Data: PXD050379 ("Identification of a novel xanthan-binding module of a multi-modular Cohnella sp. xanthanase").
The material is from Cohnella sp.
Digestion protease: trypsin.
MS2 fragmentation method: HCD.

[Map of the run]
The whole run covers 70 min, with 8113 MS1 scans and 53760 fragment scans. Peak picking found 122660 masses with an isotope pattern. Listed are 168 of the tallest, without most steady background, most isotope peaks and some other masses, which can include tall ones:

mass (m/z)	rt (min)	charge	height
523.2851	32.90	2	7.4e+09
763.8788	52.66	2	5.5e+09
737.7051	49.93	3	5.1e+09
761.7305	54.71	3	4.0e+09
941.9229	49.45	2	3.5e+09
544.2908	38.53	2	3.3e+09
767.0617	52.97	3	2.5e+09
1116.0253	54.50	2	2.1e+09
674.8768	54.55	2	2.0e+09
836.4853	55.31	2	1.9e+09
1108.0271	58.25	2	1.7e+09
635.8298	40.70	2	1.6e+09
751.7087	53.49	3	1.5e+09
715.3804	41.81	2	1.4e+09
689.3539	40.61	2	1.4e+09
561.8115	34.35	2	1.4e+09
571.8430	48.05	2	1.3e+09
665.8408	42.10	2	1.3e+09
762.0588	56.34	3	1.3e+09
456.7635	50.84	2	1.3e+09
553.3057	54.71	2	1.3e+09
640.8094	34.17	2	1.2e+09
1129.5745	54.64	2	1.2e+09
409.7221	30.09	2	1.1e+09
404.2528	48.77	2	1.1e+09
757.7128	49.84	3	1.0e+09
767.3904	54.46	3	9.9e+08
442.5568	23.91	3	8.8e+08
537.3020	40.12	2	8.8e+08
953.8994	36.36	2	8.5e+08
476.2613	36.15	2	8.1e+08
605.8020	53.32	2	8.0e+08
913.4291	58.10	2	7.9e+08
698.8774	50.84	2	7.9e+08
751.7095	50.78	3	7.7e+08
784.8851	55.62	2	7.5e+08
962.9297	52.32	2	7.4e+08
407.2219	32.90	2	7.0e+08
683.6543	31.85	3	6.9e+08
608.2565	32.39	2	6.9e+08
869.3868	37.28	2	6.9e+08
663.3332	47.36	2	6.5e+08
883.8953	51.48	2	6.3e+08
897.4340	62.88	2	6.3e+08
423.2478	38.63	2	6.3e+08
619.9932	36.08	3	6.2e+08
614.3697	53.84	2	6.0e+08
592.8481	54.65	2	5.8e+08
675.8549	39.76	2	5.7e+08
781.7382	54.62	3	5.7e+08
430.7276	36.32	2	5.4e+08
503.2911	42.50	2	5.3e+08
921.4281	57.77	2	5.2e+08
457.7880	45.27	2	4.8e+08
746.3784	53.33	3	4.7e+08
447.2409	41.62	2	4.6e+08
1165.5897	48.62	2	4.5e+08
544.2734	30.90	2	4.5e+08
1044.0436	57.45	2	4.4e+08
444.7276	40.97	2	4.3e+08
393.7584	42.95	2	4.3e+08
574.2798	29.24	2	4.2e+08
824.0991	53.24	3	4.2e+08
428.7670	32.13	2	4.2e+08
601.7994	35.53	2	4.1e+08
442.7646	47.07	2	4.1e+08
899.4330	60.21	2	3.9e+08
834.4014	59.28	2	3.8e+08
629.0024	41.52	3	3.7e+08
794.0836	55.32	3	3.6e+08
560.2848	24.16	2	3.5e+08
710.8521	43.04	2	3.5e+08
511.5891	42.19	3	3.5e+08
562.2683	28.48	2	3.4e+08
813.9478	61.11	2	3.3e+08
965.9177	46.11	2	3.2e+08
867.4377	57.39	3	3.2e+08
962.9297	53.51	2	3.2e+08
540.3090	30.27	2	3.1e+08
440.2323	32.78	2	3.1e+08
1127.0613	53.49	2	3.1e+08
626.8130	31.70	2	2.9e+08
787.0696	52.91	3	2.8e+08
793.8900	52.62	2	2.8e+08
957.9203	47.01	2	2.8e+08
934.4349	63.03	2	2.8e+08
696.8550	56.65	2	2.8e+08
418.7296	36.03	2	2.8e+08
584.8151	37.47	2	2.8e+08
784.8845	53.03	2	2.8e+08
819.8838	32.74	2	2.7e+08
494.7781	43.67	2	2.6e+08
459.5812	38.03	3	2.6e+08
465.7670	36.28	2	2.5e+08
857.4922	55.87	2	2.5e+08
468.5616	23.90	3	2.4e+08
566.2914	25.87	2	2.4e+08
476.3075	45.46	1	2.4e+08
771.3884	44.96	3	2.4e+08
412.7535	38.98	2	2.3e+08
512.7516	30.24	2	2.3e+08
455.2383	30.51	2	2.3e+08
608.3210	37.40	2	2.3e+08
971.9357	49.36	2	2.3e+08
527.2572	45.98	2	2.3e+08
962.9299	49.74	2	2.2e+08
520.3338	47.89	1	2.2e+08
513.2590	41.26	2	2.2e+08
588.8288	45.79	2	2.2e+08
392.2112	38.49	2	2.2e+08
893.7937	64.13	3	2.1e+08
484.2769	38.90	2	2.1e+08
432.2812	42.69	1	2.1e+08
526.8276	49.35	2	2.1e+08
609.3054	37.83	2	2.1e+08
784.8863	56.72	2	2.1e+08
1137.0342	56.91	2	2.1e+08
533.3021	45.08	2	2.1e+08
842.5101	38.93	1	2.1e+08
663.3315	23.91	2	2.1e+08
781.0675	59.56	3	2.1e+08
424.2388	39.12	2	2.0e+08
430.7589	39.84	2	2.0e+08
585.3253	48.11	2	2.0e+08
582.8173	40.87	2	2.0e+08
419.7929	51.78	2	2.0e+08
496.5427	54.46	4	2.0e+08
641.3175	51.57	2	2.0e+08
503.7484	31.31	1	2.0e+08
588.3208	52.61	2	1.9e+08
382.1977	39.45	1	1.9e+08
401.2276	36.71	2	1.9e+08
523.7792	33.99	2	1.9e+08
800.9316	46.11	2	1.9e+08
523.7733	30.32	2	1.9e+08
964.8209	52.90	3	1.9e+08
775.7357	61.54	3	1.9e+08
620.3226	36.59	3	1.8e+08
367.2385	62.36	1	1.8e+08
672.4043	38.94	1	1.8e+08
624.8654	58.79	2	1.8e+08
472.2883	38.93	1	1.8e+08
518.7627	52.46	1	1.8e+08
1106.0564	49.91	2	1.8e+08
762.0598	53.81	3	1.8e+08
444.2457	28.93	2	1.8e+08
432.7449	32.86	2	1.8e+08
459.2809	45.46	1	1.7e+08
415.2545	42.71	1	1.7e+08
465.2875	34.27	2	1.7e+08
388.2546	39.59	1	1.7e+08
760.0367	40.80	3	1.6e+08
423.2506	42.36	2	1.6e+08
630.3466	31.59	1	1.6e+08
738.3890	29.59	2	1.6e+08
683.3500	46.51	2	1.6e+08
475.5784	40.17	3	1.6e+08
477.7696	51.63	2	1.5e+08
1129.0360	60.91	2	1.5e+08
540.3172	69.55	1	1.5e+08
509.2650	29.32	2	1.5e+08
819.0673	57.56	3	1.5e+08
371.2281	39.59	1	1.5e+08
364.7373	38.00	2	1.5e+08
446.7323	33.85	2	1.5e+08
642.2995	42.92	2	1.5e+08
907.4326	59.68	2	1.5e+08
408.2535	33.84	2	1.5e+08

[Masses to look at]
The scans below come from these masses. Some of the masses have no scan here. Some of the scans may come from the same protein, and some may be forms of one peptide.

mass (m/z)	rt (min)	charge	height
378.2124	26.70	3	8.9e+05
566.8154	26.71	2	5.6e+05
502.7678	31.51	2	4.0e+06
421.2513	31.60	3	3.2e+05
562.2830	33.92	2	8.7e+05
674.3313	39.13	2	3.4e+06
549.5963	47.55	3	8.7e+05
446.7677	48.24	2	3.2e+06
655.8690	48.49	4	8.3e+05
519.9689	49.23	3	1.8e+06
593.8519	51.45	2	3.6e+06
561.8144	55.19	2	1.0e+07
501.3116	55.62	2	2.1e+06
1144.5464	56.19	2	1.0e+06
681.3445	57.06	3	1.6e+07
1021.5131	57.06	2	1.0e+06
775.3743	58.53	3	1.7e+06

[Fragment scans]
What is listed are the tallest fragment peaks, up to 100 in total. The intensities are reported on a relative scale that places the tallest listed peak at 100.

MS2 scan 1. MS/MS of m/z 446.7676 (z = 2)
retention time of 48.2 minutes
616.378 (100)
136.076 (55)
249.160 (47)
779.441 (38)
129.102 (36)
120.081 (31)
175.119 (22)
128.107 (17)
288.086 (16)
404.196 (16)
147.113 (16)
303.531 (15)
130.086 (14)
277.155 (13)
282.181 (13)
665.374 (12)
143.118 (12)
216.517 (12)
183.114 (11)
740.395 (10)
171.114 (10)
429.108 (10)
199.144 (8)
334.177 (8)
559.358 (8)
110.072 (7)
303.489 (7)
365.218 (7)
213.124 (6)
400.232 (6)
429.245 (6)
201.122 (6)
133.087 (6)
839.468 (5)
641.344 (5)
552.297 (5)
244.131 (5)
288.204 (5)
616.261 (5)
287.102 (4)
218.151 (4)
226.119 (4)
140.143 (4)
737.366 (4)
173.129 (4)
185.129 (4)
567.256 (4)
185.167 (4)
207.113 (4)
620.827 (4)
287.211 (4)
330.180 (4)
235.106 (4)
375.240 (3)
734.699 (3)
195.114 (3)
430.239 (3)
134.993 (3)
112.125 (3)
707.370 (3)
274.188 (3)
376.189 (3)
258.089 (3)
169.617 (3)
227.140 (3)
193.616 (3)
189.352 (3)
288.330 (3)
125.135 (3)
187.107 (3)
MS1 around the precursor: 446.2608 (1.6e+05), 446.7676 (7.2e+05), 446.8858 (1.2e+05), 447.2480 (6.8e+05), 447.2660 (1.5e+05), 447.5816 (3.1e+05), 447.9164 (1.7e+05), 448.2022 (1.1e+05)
Peak annotations: {"y1 +R": 175.119, "y2 +L": 288.204, "y3 +S": 375.240, "y5 +LA": 559.358, "y6 +G": 616.378, "y7 +Y": 779.441, "b2 +IY": 277.155, "b3 +G": 334.177, "a2": 249.160, "internal-GL-CO": 143.118, "internal-GL": 171.114, "internal-SL-CO": 173.129, "internal-SL-H2O": 183.114, "internal-LA": 185.129, "internal-SL": 201.122, "Imm-Y": 136.076}
Potential peptides:
  IYGLASLR (almost certain)

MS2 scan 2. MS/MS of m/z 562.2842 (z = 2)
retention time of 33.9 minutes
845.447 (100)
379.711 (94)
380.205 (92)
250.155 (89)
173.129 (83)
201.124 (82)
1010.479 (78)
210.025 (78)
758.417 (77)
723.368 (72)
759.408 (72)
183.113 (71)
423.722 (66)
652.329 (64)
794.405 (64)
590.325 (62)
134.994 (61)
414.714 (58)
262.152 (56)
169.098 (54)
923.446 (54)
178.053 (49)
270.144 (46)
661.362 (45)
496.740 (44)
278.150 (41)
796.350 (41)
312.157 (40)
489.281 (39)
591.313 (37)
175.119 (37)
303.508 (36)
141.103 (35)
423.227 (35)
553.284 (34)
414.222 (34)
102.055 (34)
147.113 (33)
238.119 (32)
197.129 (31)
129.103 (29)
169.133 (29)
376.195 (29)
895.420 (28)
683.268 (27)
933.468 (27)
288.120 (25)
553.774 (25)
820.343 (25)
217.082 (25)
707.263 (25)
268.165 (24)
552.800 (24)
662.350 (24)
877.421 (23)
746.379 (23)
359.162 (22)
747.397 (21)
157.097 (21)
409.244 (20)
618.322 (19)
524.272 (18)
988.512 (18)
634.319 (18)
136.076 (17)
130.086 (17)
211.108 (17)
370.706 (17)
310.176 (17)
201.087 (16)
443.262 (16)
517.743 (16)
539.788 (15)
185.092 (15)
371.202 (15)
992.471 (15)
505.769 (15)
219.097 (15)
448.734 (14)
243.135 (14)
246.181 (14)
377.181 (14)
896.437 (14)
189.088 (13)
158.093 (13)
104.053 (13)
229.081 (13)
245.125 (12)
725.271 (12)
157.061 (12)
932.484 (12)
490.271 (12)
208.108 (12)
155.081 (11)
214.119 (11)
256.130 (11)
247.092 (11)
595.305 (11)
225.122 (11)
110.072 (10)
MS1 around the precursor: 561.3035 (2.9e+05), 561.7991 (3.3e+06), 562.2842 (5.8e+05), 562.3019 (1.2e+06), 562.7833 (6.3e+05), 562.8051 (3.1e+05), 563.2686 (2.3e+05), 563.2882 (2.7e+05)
Peak annotations: {"y1 +K": 147.113, "y2 +V": 246.181, "y3 +Y": 409.244, "y4 +D": 524.272, "y5 +A": 595.305, "y6 +G": 652.329, "y7 +A": 723.368, "y8 +A": 794.405, "y9 +E": 923.446, "y10 +S": 1010.479, "b2 +IS": 201.124, "y1-H2O": 129.103, "y1-NH3": 130.086, "y6-H2O": 634.319, "y10-H2O": 992.471, "y10-H2O++": 496.740, "b2-H2O": 183.113, "b3-H2O": 312.157, "a2": 173.129, "parent-H2O++": 553.284, "parent-NH3++": 553.774, "internal-SEA": 288.120, "Imm-E": 102.055, "Imm-Y": 136.076}
Potential peptides:
  ISEAAGADYVK (almost certain)

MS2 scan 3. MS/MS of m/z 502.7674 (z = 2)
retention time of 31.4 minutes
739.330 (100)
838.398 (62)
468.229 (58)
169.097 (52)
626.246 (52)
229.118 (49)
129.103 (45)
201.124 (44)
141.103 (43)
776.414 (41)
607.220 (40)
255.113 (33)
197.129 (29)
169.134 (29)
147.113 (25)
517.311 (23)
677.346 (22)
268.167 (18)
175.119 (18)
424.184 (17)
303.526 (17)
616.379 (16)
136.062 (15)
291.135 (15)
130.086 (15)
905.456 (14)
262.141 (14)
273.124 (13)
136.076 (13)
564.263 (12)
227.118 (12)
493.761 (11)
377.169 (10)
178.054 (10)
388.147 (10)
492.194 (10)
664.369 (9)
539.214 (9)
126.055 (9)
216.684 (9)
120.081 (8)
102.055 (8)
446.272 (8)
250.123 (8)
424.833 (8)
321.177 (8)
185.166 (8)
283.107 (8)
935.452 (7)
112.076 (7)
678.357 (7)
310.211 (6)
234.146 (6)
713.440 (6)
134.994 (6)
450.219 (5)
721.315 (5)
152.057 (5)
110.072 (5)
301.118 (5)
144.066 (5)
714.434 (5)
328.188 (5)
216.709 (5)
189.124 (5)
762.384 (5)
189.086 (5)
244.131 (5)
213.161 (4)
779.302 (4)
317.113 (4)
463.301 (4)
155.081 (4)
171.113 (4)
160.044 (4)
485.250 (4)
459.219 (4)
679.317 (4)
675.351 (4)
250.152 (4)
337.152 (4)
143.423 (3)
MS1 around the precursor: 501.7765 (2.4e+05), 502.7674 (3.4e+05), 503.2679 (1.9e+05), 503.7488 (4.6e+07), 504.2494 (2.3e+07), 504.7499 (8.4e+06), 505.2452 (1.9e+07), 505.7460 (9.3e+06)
Peak annotations: {"y1 +K": 147.113, "y2 +S": 234.146, "y3 +S": 321.177, "y4 +E": 450.219, "y5 +N": 564.263, "y6 +L": 677.346, "y7 +V": 776.414, "y8 +E": 905.456, "b2 +VE": 229.118, "b3 +V": 328.188, "y1-H2O": 129.103, "y1-NH3": 130.086, "a2": 201.124, "parent-H2O++": 493.761, "Imm-E": 102.055}
Potential peptides:
  VEVLNESSK (almost certain)

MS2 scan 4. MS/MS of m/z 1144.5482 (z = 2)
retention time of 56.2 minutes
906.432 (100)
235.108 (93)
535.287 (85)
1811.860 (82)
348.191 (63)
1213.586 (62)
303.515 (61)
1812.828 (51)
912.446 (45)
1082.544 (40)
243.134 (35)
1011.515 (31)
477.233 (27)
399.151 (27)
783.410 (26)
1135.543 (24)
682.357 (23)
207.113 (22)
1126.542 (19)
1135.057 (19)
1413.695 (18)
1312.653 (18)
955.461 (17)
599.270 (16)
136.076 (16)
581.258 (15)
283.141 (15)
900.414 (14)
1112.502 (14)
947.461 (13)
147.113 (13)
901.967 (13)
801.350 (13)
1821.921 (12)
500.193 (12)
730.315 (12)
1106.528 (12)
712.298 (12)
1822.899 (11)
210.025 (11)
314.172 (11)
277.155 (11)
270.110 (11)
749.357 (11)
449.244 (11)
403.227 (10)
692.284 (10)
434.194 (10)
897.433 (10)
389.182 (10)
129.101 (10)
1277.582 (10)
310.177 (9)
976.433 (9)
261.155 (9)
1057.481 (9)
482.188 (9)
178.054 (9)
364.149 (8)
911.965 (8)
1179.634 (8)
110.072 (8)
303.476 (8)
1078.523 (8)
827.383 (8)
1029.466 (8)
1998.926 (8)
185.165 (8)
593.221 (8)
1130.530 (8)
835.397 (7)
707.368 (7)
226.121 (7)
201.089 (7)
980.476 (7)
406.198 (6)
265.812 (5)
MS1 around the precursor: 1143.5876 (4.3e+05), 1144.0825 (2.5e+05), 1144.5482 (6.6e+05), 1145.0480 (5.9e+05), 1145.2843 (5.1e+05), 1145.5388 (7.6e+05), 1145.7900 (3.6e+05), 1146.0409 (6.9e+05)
Peak annotations: {"y1 +K": 147.113, "y2 +Y": 310.177, "y4 +PQ": 535.287, "y5 +F": 682.357, "y6 +T": 783.410, "y7 +E": 912.446, "y8 +V": 1011.515, "y9 +A": 1082.544, "y10 +M": 1213.586, "y11 +V": 1312.653, "y12 +T": 1413.695, "y12++": 707.368, "y16": 1811.860, "y16++": 906.432, "b2 +AY": 235.108, "b3 +L": 348.191, "b4 +Q[Deamidated]": 477.233, "b9": 976.433, "b12 +VMA": 1277.582, "y1-H2O": 129.101, "y16-H2O++": 897.433, "b10-H2O": 1057.481, "a2": 207.113, "parent-H2O++": 1135.543, "internal-PQ": 226.121, "internal-LQ[Deamidated]": 243.134, "internal-PGD": 270.110, "internal-YL": 277.155, "internal-PQY": 389.182, "internal-Q[Deamidated]PGD": 399.151, "internal-YLQ[Deamidated]": 406.198, "internal-PGDETV": 599.270, "Imm-Y": 136.076}
Potential peptides:
  AYLQ[Deamidated]PGDETVMAVETFPQYK (almost certain)

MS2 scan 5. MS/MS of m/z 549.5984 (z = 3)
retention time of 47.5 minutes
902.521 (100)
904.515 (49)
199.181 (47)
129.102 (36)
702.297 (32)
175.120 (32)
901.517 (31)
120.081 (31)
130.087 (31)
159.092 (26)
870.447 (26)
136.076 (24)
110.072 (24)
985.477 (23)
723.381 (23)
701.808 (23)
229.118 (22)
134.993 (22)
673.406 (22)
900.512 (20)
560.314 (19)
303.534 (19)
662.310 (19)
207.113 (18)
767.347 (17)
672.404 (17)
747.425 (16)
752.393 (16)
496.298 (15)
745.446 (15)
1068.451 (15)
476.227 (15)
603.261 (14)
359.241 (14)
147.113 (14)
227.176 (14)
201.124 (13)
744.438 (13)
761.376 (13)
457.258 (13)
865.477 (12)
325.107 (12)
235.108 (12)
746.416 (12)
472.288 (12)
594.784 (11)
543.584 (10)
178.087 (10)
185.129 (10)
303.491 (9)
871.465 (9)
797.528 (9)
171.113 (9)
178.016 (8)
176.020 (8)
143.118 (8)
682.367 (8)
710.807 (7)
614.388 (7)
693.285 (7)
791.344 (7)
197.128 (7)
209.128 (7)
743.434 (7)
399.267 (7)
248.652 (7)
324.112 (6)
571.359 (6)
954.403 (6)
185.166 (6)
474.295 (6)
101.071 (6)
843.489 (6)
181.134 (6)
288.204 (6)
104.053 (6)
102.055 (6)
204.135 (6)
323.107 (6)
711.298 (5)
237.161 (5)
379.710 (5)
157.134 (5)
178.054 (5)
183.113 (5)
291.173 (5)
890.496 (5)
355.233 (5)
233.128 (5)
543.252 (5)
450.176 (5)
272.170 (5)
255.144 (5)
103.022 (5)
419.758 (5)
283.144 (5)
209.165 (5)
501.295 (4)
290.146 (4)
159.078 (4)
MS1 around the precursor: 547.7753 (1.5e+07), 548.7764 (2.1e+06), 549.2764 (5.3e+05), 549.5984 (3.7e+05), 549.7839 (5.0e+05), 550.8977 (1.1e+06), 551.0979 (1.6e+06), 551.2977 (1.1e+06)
Peak annotations: {"y1 +R": 175.120, "y2 +D": 290.146, "y3 +W": 476.227, "y4 +W": 662.310, "y5 +E": 791.344, "y6 +Y": 954.403, "y7 +N": 1068.451, "y8++ +H": 603.261, "y10++ +QS": 710.807, "y11++ +L": 767.347, "b2 +LL": 227.176, "b3 +Q": 355.233, "b8": 985.477, "y10-H2O++": 701.808, "y10-NH3++": 702.297, "b2-H2O": 209.165, "a2": 199.181, "parent-H2O+++": 543.584, "Imm-Q": 101.071, "Imm-E": 102.055, "Imm-H": 110.072, "Imm-Y": 136.076, "Imm-W": 159.092}
Potential peptides:
  LLQSHNYEWWDR (almost certain)

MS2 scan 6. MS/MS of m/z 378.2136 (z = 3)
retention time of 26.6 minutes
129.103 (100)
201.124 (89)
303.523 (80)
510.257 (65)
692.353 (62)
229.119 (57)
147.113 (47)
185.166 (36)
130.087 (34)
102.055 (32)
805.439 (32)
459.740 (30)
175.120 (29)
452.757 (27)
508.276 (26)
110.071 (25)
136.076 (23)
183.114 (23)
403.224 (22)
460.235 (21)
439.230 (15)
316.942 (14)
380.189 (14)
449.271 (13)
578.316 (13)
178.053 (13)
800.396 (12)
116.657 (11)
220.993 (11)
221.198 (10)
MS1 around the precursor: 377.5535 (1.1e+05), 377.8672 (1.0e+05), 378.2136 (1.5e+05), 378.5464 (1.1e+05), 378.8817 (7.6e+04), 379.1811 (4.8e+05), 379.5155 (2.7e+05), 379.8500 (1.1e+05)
Against scan 3, the neutral mass is about 128.10 Da heavier. The peaks in common include that scan's b2 and y1. Shifted by that mass: that scan's y3 to 449.271 (y4 here), y4 to 578.316 (y5 here), y5 to 692.353 (y6 here), y6 to 805.439 (y7 here).
Peak annotations: {"y1 +K": 147.113, "y4 +SSK": 449.271, "y5 +E": 578.316, "y6 +N": 692.353, "y7 +L": 805.439, "y7++": 403.224, "y8++ +V": 452.757, "b2 +VE": 229.119, "y1-H2O": 129.103, "y1-NH3": 130.087, "y9-H2O++": 508.276, "a2": 201.124, "Imm-E": 102.055}
Potential peptides:
  VEVLNESSKK (almost certain)

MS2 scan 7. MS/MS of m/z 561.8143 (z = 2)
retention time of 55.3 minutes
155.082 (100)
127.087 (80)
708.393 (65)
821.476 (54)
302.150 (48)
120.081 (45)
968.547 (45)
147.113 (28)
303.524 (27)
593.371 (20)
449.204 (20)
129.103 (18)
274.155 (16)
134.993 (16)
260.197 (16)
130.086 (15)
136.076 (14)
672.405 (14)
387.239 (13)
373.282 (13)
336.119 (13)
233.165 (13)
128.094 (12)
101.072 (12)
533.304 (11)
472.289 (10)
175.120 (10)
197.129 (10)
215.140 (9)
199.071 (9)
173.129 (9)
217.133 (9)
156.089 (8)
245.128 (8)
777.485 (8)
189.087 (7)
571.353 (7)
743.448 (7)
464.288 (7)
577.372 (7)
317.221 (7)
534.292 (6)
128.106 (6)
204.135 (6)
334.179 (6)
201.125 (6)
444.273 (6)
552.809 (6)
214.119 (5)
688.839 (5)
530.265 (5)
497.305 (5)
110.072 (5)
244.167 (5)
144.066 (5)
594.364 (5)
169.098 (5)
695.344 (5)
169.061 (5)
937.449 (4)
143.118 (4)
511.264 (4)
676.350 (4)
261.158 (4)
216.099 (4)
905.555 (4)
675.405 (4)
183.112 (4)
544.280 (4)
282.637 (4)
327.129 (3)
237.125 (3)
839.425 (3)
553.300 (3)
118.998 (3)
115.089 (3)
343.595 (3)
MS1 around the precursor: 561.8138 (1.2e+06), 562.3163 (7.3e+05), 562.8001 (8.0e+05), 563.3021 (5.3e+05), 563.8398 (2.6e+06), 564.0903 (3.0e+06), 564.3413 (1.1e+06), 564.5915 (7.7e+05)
Peak annotations: {"y1 +K": 147.113, "y2 +L": 260.197, "y3 +L": 373.282, "y5 +GY": 593.371, "y6 +D": 708.393, "y7 +I": 821.476, "y8 +F": 968.547, "y9++ +P": 533.304, "b2 +GP": 155.082, "b3 +F": 302.150, "b5 +ID": 530.265, "y1-H2O": 129.103, "y1-NH3": 130.086, "a2": 127.087, "a3": 274.155, "parent-H2O++": 552.809, "parent-NH3++": 553.300, "internal-PF-CO": 217.133, "internal-FI-CO": 233.165, "internal-PF": 245.128, "internal-FI": 261.158, "internal-GYL": 334.179, "internal-DGY": 336.119, "internal-IDGY": 449.204, "Imm-F": 120.081, "Imm-Y": 136.076}
Potential peptides:
  GPFIDGYLLK (almost certain)

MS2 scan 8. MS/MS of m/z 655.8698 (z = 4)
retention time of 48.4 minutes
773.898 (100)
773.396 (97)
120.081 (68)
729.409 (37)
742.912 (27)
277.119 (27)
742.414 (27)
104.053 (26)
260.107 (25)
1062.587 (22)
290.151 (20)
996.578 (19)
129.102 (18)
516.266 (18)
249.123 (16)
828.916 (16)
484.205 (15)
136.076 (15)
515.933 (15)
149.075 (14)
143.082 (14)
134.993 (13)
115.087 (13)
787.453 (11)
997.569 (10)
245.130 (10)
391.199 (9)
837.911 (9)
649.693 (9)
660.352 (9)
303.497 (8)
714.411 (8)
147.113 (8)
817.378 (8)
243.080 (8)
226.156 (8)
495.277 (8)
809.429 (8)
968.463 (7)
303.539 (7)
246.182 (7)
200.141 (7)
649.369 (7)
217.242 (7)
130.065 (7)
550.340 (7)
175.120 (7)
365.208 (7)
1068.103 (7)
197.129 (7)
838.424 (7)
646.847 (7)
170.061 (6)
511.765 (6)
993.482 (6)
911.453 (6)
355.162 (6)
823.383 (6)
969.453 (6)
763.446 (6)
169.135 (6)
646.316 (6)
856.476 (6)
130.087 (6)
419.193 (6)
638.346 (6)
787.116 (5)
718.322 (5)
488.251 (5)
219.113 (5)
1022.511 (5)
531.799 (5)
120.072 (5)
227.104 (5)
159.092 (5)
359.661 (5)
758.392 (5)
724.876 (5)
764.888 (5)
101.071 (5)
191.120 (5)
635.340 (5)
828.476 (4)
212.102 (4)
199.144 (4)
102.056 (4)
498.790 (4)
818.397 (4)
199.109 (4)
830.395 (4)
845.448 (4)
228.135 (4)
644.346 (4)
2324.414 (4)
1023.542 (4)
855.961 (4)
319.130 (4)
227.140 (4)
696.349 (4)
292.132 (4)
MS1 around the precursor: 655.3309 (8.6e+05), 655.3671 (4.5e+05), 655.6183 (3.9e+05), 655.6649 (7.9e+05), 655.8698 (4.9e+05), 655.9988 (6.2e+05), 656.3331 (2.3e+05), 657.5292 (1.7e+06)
Peak annotations: {"y1 +K": 147.113, "y2 +V": 246.182, "y6": 714.411, "y9 +PGK": 996.578, "y9++": 498.790, "y11++ +YQ": 644.346, "y13++ +PV": 742.414, "y13+++": 495.277, "y15++ +DL": 856.476, "y19++": 1068.103, "y21+++ +PK": 787.453, "b2 +MQ": 260.107, "b6": 696.349, "b7 +I": 809.429, "b9 +VD": 1023.542, "y1-H2O": 129.102, "y1-NH3": 130.087, "y11-H2O++": 635.340, "b2-NH3": 243.080, "Imm-Q": 101.071, "Imm-E": 102.056, "Imm-M": 104.053, "Imm-Y": 136.076, "y13++ iso1": 742.912}
Potential peptides:
  MQPKPNIVDLPVYQPGKPIEEVK via the M+1 peak (highly likely)

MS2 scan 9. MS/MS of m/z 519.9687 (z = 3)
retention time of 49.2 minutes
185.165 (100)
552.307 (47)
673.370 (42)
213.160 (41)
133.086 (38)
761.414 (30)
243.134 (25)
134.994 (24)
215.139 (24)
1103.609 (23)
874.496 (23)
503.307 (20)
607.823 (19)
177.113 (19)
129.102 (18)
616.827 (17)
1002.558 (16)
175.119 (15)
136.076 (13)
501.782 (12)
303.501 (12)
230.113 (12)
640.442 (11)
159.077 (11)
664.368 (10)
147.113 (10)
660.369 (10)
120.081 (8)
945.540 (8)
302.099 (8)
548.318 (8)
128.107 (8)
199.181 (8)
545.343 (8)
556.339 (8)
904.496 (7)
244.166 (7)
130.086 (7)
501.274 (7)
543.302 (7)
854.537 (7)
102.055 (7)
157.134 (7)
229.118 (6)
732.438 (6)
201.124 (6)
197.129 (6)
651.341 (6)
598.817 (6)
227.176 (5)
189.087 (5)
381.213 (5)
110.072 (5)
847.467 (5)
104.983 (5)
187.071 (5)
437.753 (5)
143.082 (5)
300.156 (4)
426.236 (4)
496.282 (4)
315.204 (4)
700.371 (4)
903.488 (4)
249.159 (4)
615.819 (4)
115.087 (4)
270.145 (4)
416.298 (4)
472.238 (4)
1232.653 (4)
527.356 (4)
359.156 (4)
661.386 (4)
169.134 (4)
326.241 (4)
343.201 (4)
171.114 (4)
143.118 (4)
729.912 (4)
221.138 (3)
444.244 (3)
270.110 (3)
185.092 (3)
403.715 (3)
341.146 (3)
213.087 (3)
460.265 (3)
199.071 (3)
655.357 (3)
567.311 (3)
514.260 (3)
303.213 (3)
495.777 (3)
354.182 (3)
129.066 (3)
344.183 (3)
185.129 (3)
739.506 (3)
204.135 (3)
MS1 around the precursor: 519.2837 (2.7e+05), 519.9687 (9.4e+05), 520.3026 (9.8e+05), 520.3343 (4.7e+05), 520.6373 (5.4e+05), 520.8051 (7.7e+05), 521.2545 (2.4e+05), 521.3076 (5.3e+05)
Peak annotations: {"y1 +R": 175.119, "y2 +K": 303.213, "y3 +L": 416.298, "y4 +E": 545.343, "y5 +D": 660.369, "y6 +T": 761.414, "y6++": 381.213, "y7 +L": 874.496, "y7++": 437.753, "y8 +A": 945.540, "y9 +G": 1002.558, "y9++": 501.782, "y10 +T": 1103.609, "y10++": 552.307, "y11 +E": 1232.653, "y11++": 616.827, "y12++ +L": 673.370, "y13++ +I": 729.912, "b2 +VI": 213.160, "b3 +L": 326.241, "b5 +ET": 556.339, "y10-H2O++": 543.302, "y11-H2O++": 607.823, "y12-H2O++": 664.368, "a2": 185.165, "internal-GA": 129.066, "internal-AL-CO": 157.134, "internal-TG": 159.077, "internal-AL": 185.129, "internal-LT-H2O": 197.129, "internal-IL-CO": 199.181, "internal-LT": 215.139, "internal-IL": 227.176, "internal-TGA": 230.113, "internal-LE": 243.134, "internal-TGAL": 343.201, "internal-LET": 344.183, "internal-ETGA": 359.156, "Imm-E": 102.055}
Potential peptides:
  VILETGALTDELKR (almost certain)
Probably mixed in: DADVLLVAPK (2+), giving y1 147.113, b2 187.071, y2 244.166, b3 302.099, y3 315.204, y5 527.356, y6 640.442, y7 739.506, y8 854.537

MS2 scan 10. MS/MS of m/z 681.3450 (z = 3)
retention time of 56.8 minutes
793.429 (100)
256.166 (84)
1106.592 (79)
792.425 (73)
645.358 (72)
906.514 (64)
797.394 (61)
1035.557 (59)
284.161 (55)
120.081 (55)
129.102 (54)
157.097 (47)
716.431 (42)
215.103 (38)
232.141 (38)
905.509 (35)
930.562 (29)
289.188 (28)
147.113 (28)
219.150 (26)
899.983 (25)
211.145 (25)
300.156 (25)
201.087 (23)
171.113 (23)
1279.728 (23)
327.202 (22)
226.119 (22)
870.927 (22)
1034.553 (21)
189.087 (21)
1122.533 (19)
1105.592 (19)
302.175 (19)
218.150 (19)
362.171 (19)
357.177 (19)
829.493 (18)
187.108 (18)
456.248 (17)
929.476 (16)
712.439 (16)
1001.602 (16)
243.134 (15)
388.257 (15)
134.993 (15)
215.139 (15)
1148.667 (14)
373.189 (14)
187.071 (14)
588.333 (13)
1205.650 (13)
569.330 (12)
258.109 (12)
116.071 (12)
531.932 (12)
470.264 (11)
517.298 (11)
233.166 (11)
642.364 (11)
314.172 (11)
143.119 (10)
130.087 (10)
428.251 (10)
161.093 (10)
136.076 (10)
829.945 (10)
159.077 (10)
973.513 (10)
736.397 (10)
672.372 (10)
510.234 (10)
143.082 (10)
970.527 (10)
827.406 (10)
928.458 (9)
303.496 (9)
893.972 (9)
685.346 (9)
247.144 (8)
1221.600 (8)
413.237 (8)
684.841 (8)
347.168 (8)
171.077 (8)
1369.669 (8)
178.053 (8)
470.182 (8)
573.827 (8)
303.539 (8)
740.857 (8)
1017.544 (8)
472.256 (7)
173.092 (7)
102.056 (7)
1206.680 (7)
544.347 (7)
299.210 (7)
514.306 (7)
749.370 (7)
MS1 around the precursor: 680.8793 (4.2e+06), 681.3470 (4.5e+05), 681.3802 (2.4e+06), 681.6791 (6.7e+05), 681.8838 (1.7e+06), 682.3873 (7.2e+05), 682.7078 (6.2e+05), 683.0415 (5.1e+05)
Peak annotations: {"y2 +GR": 232.141, "y3 +D": 347.168, "y4 +Y": 510.234, "y7 +FAV": 827.406, "y8 +T": 928.458, "y10 +GH": 1122.533, "y11 +V": 1221.600, "y12++ +F": 684.841, "y14++ +PQ": 797.394, "y15++ +F": 870.927, "b2 +ST": 189.087, "b3 +I": 302.175, "b2-H2O": 171.077, "b3-H2O": 284.161, "a2": 161.093, "Imm-F": 120.081, "Imm-Y": 136.076, "y12++ iso1": 685.346}
Potential peptides:
  STIFPQFVGHTFAVYDGR (almost certain)

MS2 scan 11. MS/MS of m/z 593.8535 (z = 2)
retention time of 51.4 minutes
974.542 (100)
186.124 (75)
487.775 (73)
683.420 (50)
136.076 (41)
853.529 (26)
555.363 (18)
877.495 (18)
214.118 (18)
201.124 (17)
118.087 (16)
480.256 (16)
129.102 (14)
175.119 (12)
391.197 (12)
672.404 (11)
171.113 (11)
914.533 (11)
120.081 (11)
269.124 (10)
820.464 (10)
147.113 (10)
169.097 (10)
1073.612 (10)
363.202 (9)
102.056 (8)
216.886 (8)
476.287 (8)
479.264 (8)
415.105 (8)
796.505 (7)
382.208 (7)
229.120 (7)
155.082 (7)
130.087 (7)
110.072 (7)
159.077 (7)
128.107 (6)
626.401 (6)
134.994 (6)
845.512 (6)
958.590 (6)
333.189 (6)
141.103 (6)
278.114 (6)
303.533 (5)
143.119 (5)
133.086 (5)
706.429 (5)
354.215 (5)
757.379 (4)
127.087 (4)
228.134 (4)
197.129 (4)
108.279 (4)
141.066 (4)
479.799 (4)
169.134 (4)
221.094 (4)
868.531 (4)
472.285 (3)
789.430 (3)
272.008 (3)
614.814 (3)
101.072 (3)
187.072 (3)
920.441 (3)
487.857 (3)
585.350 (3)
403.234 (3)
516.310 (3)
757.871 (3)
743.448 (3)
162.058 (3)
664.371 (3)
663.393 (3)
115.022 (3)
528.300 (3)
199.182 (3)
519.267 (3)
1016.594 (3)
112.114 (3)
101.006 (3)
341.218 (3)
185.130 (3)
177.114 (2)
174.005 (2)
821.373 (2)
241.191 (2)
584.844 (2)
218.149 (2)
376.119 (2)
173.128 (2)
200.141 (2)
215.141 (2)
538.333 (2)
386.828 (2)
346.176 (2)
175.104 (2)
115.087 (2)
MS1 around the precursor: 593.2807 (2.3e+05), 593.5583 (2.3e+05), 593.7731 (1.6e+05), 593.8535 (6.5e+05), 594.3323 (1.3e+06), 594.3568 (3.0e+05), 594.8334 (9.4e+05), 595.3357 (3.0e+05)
Peak annotations: {"y1 +R": 175.119, "y5": 555.363, "y6 +A": 626.401, "y7 +G": 683.420, "y8 +I": 796.505, "y9 +G": 853.529, "y10 +Y": 1016.594, "y11 +G": 1073.612, "b2 +IG": 171.113, "b4 +YG": 391.197, "y5-NH3": 538.333, "a2": 143.119, "a4": 363.202, "parent-H2O++": 584.844, "internal-GIG": 228.134, "internal-GYG": 278.114, "Imm-Y": 136.076, "parent-H2O++ iso1": 585.350}
Potential peptides:
  IGYGIGAPGLIR (almost certain)

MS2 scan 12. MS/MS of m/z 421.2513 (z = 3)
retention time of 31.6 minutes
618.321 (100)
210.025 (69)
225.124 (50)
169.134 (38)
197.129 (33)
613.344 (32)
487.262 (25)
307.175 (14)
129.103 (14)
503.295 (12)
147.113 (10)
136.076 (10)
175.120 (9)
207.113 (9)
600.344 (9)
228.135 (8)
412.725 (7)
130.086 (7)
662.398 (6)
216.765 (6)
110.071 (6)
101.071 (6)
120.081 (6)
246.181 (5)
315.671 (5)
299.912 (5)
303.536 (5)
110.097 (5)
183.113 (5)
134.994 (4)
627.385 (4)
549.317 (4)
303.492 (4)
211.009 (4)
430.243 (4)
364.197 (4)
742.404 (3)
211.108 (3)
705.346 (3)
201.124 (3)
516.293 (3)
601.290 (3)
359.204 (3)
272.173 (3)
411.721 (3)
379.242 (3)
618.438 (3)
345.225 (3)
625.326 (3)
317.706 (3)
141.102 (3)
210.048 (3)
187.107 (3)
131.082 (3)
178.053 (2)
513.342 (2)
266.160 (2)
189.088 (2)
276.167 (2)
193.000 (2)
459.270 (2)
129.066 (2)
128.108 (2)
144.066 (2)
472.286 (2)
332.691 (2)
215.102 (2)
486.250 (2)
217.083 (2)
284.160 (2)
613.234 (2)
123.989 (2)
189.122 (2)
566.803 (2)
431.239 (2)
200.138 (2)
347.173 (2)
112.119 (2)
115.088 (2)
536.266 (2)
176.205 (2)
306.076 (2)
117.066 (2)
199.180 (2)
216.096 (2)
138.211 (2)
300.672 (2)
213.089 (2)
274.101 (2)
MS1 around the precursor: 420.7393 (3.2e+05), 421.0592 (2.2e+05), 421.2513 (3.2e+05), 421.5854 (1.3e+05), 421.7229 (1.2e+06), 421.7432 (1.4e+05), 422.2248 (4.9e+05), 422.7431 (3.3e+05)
Peak annotations: {"y1 +R": 175.120, "y2 +P": 272.173, "y3 +S": 359.204, "y4 +A": 430.243, "y5 +G": 487.262, "y6 +L": 600.344, "y6++": 300.672, "b2 +KH": 266.160, "b5 +PSV": 549.317, "b6 +L": 662.398, "y4-NH3++": 207.113, "b7-H2O++": 379.242, "Imm-H": 110.071}
Potential peptides:
  KHPSVLLGASPR (highly likely)

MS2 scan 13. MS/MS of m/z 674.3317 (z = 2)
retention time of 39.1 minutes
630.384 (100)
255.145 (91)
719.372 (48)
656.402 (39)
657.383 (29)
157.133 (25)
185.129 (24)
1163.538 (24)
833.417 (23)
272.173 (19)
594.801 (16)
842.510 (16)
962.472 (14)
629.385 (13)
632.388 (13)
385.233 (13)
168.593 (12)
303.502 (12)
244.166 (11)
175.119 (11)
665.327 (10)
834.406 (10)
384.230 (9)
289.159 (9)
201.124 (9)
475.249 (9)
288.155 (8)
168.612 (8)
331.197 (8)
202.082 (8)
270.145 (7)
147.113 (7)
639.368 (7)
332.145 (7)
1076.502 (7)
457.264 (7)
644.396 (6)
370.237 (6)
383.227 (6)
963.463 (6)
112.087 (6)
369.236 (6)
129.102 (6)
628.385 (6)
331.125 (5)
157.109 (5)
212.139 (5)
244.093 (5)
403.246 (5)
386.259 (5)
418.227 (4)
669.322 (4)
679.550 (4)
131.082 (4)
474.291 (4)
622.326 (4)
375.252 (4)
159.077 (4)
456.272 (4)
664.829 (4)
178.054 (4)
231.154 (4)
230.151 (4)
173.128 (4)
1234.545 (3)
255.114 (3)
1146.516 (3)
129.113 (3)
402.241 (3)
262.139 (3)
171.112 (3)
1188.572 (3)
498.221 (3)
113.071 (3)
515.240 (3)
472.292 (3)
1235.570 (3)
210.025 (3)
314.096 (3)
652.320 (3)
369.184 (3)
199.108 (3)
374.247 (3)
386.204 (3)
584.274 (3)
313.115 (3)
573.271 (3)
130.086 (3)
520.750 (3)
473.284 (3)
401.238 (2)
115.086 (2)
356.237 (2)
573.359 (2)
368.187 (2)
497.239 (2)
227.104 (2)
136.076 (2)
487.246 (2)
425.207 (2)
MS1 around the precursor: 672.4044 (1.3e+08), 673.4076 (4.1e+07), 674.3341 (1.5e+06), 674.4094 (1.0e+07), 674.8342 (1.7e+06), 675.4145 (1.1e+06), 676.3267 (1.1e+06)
Peak annotations: {"y1 +K": 147.113, "y2 +P": 244.166, "y3 +S": 331.197, "y4 +S": 418.227, "y5 +G": 475.249, "y6 +F": 622.326, "y7 +P": 719.372, "y8 +N": 833.417, "y9 +E": 962.472, "y10 +N": 1076.502, "y11 +S": 1163.538, "y12 +A": 1234.545, "b2 +LA": 185.129, "b4 +SN": 386.204, "b5 +E": 515.240, "y1-H2O": 129.102, "y1-NH3": 130.086, "y11-NH3": 1146.516, "y11-H2O++": 573.271, "b4-H2O": 368.187, "b4-NH3": 369.184, "b5-H2O": 497.239, "b5-NH3": 498.221, "a2": 157.133, "parent-H2O++": 665.327, "internal-SNE-H2O": 313.115, "internal-SNE": 331.125}
Potential peptides:
  LASNENPFGSSPK (almost certain)

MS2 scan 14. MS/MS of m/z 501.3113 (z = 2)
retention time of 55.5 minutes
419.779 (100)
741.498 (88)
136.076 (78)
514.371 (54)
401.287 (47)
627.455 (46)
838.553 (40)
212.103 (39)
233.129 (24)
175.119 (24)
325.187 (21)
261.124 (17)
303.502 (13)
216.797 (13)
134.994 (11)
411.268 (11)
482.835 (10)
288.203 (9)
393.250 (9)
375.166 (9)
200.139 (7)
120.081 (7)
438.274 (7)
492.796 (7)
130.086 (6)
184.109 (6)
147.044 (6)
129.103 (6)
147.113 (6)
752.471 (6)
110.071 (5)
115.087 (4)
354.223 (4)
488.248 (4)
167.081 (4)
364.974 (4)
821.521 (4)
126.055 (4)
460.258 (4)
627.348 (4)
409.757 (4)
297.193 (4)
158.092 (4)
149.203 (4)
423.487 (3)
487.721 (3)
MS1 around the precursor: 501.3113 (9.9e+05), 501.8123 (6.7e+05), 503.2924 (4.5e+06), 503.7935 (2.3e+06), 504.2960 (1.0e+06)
Peak annotations: {"y1 +R": 175.119, "y2 +L": 288.203, "y3 +L": 401.287, "y4 +I": 514.371, "y5 +L": 627.455, "y6 +N": 741.498, "y7 +P": 838.553, "y7++": 419.779, "b2 +YP": 261.124, "b3 +N": 375.166, "b4 +L": 488.248, "y1-NH3": 158.092, "y7-NH3": 821.521, "y7-NH3++": 411.268, "a2": 233.129, "a4": 460.258, "parent-NH3++": 492.796, "internal-PN-CO": 184.109, "internal-PN": 212.103, "internal-PNL": 325.187, "internal-PNLI": 438.274, "Imm-Y": 136.076}
Potential peptides:
  YPNLILLR (almost certain)

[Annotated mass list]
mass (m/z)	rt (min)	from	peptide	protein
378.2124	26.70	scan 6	VEVLNESSKK	rpsS
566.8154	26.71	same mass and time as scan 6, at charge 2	VEVLNESSKK	rpsS
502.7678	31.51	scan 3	VEVLNESSK	rpsS
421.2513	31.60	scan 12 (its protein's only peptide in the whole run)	KHPSVLLGASPR	MoxR family ATPase (A0ABT6TLA7) (rests on one peptide)
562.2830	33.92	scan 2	ISEAAGADYVK	deoC
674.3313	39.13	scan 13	LASNENPFGSSPK	hisC
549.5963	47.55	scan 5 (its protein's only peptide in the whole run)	LLQSHNYEWWDR	YwhD family protein (A0ABT6TPV0) (rests on one peptide)
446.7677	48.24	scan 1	IYGLASLR	hisC
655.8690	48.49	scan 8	MQPKPNIVDLPVYQPGKPIEEVK via the M+1 peak	hisC
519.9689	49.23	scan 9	VILETGALTDELKR	deoC
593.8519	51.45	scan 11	IGYGIGAPGLIR	hisC
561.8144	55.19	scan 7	GPFIDGYLLK	rpsS
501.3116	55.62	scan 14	YPNLILLR	hisC
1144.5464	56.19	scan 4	AYLQ[Deamidated]PGDETVMAVETFPQYK	hisC
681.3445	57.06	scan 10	STIFPQFVGHTFAVYDGR	rpsS
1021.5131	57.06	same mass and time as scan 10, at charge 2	STIFPQFVGHTFAVYDGR	rpsS
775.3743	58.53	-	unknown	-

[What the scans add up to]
- Scans 1, 4, 8, 11, 13 and 14: 6 peptides of Histidinol-phosphate aminotransferase (hisC, A0ABT6TF97, Cohnella hashimotonis). These scans cover residues 1-23, 34-46, 100-119, 211-218 and 223-242 of its 365 residues.
- Scans 2 and 9: 2 peptides of Deoxyribose-phosphate aldolase (deoC, A0ABT6TII9, Cohnella hashimotonis). These scans cover residues 129-142 and 147-157 of its 227 residues.
- Scans 3, 6, 7 and 10: 4 peptides of Small ribosomal subunit protein uS19 (rpsS, A0ABT6T9D4, Cohnella hashimotonis). These scans cover residues 8-17, 19-28 and 38-55 of its 93 residues.